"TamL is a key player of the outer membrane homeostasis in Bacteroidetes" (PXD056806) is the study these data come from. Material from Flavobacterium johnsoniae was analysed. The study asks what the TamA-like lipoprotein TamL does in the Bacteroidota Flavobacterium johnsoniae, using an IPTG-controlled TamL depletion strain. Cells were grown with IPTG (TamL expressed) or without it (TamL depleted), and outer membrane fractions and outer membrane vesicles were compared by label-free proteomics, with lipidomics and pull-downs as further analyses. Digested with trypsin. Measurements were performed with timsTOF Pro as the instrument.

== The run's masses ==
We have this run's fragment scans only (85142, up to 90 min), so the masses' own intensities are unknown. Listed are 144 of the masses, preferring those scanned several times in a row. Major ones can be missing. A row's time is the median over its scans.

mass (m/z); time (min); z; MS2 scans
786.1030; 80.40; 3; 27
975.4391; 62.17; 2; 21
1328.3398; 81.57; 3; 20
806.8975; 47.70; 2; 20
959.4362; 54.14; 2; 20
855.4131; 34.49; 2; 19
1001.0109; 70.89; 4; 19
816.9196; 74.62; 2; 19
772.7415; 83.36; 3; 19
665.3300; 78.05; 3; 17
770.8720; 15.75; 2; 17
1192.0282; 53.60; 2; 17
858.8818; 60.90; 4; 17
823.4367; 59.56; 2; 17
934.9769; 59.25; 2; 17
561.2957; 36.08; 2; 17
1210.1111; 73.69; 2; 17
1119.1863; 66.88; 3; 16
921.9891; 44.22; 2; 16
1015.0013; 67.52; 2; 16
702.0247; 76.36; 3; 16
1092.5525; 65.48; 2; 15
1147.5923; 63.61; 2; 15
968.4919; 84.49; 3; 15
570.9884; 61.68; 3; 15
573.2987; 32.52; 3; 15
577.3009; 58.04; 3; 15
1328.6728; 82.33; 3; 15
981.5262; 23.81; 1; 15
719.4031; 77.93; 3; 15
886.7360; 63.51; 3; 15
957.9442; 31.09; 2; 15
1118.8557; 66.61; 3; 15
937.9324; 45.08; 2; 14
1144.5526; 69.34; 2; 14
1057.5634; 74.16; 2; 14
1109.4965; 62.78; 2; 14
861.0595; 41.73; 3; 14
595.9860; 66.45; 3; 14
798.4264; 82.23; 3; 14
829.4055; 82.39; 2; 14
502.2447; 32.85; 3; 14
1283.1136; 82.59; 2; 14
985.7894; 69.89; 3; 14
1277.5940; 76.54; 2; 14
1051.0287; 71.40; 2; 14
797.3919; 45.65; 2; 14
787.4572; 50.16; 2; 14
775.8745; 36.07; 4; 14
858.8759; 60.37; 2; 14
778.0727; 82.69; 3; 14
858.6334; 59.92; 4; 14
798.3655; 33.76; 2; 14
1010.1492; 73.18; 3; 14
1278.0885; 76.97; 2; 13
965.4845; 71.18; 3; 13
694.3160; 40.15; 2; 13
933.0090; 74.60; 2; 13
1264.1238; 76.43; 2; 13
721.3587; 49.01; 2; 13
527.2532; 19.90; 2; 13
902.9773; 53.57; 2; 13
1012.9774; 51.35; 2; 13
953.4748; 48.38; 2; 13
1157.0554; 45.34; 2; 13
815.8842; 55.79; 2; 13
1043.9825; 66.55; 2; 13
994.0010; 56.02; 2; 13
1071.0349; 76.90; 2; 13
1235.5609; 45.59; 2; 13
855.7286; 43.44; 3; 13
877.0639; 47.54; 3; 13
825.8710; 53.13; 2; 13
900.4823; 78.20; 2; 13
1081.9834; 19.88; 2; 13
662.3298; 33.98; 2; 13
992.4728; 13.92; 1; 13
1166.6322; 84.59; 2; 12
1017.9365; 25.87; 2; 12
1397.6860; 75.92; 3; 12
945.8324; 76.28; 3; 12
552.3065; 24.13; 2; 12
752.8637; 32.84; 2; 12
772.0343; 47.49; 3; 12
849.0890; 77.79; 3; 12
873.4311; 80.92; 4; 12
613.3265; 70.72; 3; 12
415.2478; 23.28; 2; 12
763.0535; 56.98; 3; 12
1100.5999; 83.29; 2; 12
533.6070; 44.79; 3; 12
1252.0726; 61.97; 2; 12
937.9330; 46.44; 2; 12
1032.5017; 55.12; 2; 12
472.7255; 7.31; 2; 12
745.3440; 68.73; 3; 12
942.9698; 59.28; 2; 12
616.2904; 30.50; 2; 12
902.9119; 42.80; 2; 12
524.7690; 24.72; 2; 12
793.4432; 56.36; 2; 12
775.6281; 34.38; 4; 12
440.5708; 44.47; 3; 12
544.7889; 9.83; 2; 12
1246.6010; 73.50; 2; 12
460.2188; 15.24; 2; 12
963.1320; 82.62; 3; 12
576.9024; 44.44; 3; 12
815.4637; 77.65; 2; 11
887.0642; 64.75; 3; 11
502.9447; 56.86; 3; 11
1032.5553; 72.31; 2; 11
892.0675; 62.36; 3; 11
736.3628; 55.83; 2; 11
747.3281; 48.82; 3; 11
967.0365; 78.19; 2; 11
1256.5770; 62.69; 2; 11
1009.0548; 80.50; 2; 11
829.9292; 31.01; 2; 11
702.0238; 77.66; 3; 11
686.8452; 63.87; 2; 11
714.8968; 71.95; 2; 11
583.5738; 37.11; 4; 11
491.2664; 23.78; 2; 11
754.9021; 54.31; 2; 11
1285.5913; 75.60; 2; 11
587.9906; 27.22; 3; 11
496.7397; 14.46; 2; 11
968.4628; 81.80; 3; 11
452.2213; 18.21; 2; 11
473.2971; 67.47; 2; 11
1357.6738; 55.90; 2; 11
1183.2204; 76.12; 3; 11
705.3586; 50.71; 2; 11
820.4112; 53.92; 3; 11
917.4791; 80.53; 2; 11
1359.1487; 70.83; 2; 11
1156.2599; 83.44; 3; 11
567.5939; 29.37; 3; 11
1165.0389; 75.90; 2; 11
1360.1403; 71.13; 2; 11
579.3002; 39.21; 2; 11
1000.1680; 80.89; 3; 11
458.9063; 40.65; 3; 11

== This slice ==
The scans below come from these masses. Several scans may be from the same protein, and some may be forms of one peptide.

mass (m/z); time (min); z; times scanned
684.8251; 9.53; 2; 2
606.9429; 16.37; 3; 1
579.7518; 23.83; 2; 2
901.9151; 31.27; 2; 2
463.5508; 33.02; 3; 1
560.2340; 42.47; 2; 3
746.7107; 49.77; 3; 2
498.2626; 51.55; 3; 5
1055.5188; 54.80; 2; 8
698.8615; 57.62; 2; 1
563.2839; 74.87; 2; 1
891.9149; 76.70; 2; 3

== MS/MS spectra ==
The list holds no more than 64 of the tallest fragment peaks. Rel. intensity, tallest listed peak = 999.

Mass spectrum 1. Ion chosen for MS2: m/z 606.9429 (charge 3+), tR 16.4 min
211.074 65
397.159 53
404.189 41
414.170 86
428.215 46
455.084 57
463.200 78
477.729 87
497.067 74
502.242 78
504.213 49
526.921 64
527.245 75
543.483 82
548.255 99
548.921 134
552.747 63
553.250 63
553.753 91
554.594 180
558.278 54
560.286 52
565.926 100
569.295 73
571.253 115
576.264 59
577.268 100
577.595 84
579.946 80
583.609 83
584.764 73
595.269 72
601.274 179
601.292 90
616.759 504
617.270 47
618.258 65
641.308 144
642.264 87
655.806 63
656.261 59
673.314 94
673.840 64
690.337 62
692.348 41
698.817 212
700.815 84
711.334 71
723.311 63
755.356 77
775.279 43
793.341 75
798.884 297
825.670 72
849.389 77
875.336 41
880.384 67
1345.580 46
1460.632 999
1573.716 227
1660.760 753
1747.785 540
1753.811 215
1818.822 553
What each peak is: 1460.632 [y11], 1660.760 [y13], 1818.822 [p], 1747.785 [y14], 616.759 [y9^2], 1573.716 [y12], 601.274 [p-17^3], 641.308 [y10-64^2], 673.314 [y10^2], 569.295 [b6-18], 584.764 [y9-64^2], 690.337 [y5], 1345.580 [y10]
First choice: ASSLDLEEHM[+15.9949]EKEER (0.99)
Source protein: Regulator of cell morphogenesis and NO signaling (SAMN05444388_11232, A0A1M6ZMF3)

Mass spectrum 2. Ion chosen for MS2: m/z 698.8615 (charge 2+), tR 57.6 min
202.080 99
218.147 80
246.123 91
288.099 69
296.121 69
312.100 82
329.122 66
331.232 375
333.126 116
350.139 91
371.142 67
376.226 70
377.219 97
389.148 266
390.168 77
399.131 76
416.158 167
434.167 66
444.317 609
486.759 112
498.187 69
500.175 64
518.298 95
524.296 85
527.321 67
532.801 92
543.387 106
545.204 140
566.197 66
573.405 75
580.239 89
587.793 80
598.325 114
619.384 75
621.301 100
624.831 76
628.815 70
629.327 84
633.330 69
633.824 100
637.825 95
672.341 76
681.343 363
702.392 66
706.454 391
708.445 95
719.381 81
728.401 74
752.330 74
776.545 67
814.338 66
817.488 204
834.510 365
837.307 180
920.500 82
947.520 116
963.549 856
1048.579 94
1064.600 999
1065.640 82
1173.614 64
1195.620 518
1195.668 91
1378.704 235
What each peak is: 1064.600 [y9], 963.549 [y8], 444.317 [y4], 1195.620 [y10], 706.454 [y6], 331.232 [y3], 834.510 [y7], 817.488 [y7-17], 837.307 [b7-17], 416.158 [b4-18], 545.204 [b5-18], 333.126 [b3], 598.325 [y10^2], 543.387 [y5], 202.080 [b2], 532.801 [y9^2], 524.296 [y9-17^2], 218.147 [y2], 434.167 [b4]
First choice: SNMTEQYVLLAK (0.99)
Source protein: adenosine deaminase (Fjoh_3493, A5FE69)

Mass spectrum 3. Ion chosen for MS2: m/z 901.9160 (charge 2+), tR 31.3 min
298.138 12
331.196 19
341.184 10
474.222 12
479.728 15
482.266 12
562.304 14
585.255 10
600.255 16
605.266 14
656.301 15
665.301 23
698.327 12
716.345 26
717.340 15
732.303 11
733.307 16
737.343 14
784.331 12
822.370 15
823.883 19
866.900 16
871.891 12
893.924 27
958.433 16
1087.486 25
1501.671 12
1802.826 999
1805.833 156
What each peak is: 1802.826 [p], 716.345 [b7], 1087.486 [y8], 665.301 [y10^2], 600.255 [y9-17^2], 958.433 [y7], 479.728 [y7^2], 656.301 [y10-18^2], 698.327 [b7-18], 474.222 [b5], 341.184 [b4-18]
First choice: ASSLDLEEHMEKEER (0.60) or another sequence or form (0.40)
Source protein: Regulator of cell morphogenesis and NO signaling (SAMN05444388_11232, A0A1M6ZMF3), if the peptide is right

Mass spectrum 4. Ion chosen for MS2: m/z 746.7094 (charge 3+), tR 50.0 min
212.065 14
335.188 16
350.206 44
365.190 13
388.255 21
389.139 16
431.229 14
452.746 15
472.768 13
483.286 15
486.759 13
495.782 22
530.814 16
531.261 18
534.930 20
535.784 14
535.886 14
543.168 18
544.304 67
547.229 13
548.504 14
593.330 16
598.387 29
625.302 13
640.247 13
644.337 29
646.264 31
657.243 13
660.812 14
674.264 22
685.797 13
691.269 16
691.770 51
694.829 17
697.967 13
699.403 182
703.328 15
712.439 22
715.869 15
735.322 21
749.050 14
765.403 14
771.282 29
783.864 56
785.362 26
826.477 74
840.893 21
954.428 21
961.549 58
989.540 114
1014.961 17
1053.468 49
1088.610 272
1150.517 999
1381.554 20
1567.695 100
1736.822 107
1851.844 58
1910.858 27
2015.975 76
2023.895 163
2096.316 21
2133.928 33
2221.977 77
What each peak is: 1150.517 [y10], 1088.610 [b10], 989.540 [b9], 826.477 [b8], 961.549 [a9], 1053.468 [y9], 598.387 [b6], 712.439 [b7], 593.330 [b11^2], 486.759 [b9-17^2], 625.302 [y11^2]
First choice: KIAALTNNYVPPAEAC[+57.0215]NTYK (0.90)
Source protein: Regulator of cell morphogenesis and NO signaling (SAMN05444388_11232, A0A1M6ZMF3)
Looks chimeric with: DTDGDGIYDKDDAC[+57.0215]PDVAGLK, charge 3, m/z 747.33; its peaks: 388.255 [y4], 674.264 [b7], 699.403 [y7], 1736.822 [y16], 1851.844 [y17], 2023.895 [y19]

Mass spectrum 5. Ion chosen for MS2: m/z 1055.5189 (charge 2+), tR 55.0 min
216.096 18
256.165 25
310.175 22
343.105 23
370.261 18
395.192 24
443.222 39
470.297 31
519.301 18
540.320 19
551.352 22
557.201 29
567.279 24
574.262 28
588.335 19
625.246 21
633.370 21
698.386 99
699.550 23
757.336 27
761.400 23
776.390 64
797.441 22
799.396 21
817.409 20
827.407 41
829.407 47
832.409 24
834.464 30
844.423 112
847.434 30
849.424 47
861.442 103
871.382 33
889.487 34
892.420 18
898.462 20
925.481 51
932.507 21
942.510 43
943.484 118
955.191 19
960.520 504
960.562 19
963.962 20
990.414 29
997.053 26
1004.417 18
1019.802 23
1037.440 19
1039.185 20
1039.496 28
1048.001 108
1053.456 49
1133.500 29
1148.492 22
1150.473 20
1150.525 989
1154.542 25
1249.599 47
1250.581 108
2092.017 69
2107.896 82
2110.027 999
Against scan 4, this peptide measures about 128.08 Da lighter. Recurring here: scan 4's y9 and y10. Shifted by that mass: that scan's b6 to 470.297 (b5 here), b8 to 698.386 (b7 here), b9 to 861.442 (b8 here), b10 to 960.520 (b9 here).
What each peak is: 2110.027 [p], 1150.525 [y10], 960.520 [b9], 943.484 [b9-17], 844.423 [b8-17], 861.442 [b8], 698.386 [b7], 1053.456 [y9], 1249.599 [y11], 942.510 [b9-18], 443.222 [int LTNN], 871.382 [y15^2], 470.297 [b5], 1133.500 [y10-17], 256.165 [b3], 395.192 [int PPAE], 310.175 [y2], 216.096 [int TN]
First choice: IAALTNNYVPPAEAC[+57.0215]NTYK (0.90)
Source protein: Regulator of cell morphogenesis and NO signaling (SAMN05444388_11232, A0A1M6ZMF3)

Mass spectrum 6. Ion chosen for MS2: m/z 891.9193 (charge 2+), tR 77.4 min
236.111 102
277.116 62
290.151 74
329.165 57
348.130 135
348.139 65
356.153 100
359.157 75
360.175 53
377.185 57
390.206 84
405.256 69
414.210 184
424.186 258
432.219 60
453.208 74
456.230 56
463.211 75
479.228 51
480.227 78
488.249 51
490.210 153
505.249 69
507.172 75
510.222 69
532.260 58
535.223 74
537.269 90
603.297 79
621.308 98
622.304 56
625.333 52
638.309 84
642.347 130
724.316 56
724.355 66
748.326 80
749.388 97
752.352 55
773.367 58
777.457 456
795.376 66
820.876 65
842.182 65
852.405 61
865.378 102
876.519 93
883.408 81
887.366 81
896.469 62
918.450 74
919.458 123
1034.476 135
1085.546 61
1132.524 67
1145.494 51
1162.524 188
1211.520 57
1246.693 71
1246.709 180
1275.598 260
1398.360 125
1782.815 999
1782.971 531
What each peak is: 1782.815 [p], 1275.598 [y10], 1162.524 [y9], 490.210 [b5-18], 642.347 [y5], 865.378 [b8], 621.308 [b6], 638.309 [y10^2], 883.408 [p-17^2], 603.297 [b6-18], 290.151 [b3], 918.450 [y7], 820.876 [y13^2], 377.185 [b4], 1145.494 [y9-17]
First choice: AAFSMLEDFEMNLHK (0.99)
Source protein: Regulator of cell morphogenesis and NO signaling (SAMN05444388_11232, A0A1M6ZMF3)

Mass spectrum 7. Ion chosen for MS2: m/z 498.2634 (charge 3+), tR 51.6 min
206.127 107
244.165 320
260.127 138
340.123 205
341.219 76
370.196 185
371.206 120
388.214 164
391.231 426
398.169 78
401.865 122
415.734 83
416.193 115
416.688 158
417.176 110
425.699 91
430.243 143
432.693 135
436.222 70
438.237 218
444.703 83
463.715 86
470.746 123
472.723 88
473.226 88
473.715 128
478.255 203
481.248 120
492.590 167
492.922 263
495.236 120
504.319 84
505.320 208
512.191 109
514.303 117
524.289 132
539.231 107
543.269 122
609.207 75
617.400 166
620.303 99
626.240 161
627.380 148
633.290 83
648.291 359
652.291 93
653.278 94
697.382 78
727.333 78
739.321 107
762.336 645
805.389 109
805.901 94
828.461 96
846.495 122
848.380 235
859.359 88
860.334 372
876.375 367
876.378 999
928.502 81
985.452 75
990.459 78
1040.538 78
What each peak is: 876.378 [b7], 762.336 [b6], 391.231 [y3], 648.291 [b5], 244.165 [y2], 492.922 [p-17^3 13C], 848.380 [a7], 370.196 [b3-18], 492.590 [p-17^3], 617.400 [y5], 388.214 [b3], 260.127 [b4^2], 543.269 [b9-17^2], 495.236 [b8^2], 512.191 [int HMEN], 828.461 [y7-17], 859.359 [b7-17], 504.319 [y4], 341.219 [int NIL]
First choice: HIHMENNILFPK (0.99)
Source protein: Regulator of cell morphogenesis and NO signaling (SAMN05444388_11232, A0A1M6ZMF3)

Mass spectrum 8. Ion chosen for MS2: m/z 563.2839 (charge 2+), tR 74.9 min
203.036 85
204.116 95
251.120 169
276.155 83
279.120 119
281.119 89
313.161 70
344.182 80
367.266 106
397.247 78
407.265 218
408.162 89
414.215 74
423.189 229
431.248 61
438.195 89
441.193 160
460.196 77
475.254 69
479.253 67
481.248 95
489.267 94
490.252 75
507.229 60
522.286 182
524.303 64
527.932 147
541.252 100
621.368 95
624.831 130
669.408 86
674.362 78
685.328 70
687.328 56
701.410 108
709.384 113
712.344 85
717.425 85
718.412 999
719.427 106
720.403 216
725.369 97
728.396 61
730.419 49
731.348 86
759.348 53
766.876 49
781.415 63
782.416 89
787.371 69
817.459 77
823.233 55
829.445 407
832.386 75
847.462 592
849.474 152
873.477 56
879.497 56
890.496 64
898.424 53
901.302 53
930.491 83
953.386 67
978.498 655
What each peak is: 718.412 [y6], 978.498 [y8], 847.462 [y7], 829.445 [y7-18], 407.265 [y3], 522.286 [y4], 251.120 [a2], 279.120 [b2], 481.248 [y8-17^2], 621.368 [y5], 408.162 [b3], 832.386 [b7], 475.254 [int VDLF]
First choice: FMEPVDLFK (0.99)
Source protein: adenosine deaminase (Fjoh_3493, A5FE69)

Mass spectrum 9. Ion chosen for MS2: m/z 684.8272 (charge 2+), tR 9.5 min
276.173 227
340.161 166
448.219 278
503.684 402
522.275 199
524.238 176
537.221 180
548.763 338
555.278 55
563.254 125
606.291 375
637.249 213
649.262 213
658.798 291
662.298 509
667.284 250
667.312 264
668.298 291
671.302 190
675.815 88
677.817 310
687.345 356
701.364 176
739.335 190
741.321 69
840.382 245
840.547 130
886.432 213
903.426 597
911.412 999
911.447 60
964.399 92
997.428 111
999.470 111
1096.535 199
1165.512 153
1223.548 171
What each peak is: 911.412 [y8], 903.426 [b9], 687.345 [b7], 448.219 [y4-18], 1165.512 [b11], 563.254 [y5-18], 675.815 [p-18^2]
First choice: GTKNGTQTDFDGK (0.85) or GTNKGTQTDFDGK (0.05)
The peaks leave doubt about the order of one residue pair.
Source protein: TonB-linked outer membrane protein, SusC/RagA family (SAMN05444388_11366, A0A1M5UA12)

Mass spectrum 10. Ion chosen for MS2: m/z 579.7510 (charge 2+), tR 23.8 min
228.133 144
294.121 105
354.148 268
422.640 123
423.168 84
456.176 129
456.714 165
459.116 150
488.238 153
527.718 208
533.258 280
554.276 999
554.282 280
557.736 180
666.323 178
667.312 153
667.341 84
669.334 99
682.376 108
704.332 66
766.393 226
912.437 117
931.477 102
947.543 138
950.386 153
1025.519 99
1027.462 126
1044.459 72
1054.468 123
What each peak is: 554.276 [y4], 456.714 [y7^2], 459.116 [b4-18], 1027.462 [y8], 912.437 [y7], 682.376 [y5]
First choice: MDDDKFTMR (0.99)
Source protein: adenosine deaminase (Fjoh_3493, A5FE69)

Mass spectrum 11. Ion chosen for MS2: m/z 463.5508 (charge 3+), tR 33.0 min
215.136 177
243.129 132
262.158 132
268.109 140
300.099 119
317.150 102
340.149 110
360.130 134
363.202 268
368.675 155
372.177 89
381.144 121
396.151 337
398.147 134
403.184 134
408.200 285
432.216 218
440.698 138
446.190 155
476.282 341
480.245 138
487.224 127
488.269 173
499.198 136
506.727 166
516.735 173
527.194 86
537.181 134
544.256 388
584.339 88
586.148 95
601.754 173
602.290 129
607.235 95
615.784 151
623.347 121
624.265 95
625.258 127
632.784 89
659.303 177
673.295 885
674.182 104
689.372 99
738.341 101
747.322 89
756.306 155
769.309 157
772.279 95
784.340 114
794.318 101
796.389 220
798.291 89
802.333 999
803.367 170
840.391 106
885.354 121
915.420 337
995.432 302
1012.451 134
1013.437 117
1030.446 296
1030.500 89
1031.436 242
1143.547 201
Relative to scan 1, the neutral mass is about 430.18 Da lighter. Moved by the same mass: scan 1's y10 to 915.420 (y7 here), y11 to 1030.446 (y8 here), y12 to 1143.547 (y9 here).
What each peak is: 802.333 [y6], 673.295 [y5], 544.256 [y4], 396.151 [int EEH], 915.420 [y7], 1030.446 [y8], 1143.547 [y9], 659.303 [y11^2], 506.727 [y8-18^2], 615.784 [y10^2], 398.147 [int EHM], 403.184 [int SSLD], 1012.451 [y8-18], 372.177 [int LEE], 527.194 [int EEHM]
First choice: ASSLDLEEHMEK (0.99)
Source protein: Regulator of cell morphogenesis and NO signaling (SAMN05444388_11232, A0A1M6ZMF3)

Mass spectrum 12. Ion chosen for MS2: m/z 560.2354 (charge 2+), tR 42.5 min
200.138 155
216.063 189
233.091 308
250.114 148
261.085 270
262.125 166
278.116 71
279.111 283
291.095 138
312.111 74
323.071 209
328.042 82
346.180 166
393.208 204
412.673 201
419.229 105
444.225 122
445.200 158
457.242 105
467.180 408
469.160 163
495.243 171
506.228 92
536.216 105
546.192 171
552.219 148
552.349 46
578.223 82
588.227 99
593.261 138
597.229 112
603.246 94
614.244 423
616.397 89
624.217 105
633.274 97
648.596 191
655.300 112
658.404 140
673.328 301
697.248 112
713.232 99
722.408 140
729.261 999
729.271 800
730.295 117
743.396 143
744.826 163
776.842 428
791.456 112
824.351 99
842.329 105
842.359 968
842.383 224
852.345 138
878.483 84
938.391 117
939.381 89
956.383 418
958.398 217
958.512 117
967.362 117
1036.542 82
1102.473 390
What each peak is: 842.359 [y6], 729.271 [y5], 614.244 [y4], 956.383 [y7], 467.180 [y3], 261.085 [b2-17], 412.673 [y6-18^2], 250.114 [a2], 938.391 [y7-18], 597.229 [y4-17], 824.351 [y6-18], 506.228 [b4], 939.381 [y7-17], 278.116 [b2]
First choice: YNIDFC[+57.0215]C[+57.0215]K (0.99)
Source protein: Regulator of cell morphogenesis and NO signaling (SAMN05444388_11232, A0A1M6ZMF3)

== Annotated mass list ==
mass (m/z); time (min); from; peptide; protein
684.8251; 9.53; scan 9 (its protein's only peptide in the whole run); GTKNGTQTDFDGK; TonB-linked outer membrane protein, SusC/RagA family (A0A1M5UA12) (rests on one peptide)
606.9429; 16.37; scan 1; ASSLDLEEHM[+15.9949]EKEER; Regulator of cell morphogenesis and NO signaling (A0A1M6ZMF3)
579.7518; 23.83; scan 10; MDDDKFTMR; adenosine deaminase (A5FE69)
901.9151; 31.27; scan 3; ASSLDLEEHMEKEER (uncertain); Regulator of cell morphogenesis and NO signaling (A0A1M6ZMF3), if the peptide is right
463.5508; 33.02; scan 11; ASSLDLEEHMEK; Regulator of cell morphogenesis and NO signaling (A0A1M6ZMF3)
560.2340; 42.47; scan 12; YNIDFC[+57.0215]C[+57.0215]K; Regulator of cell morphogenesis and NO signaling (A0A1M6ZMF3)
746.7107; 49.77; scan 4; KIAALTNNYVPPAEAC[+57.0215]NTYK; Regulator of cell morphogenesis and NO signaling (A0A1M6ZMF3)
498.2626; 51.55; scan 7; HIHMENNILFPK; Regulator of cell morphogenesis and NO signaling (A0A1M6ZMF3)
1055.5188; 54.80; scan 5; IAALTNNYVPPAEAC[+57.0215]NTYK; Regulator of cell morphogenesis and NO signaling (A0A1M6ZMF3)
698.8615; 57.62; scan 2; SNMTEQYVLLAK; adenosine deaminase (A5FE69)
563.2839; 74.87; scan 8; FMEPVDLFK; adenosine deaminase (A5FE69)
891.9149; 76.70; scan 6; AAFSMLEDFEMNLHK; Regulator of cell morphogenesis and NO signaling (A0A1M6ZMF3)

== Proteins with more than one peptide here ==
- Scans 1, 4, 5, 6, 7, 11 and 12: 7 peptides of Regulator of cell morphogenesis and NO signaling (SAMN05444388_11232, A0A1M6ZMF3). These scans cover residues 26-33, 124-138 and 185-231 of its 243 residues. Scan 3 may belong here too.
- Scans 2, 8 and 10: 3 peptides of adenosine deaminase (Fjoh_3493, A5FE69). These scans cover residues 233-241, 249-257 and 410-421 of its 471 residues.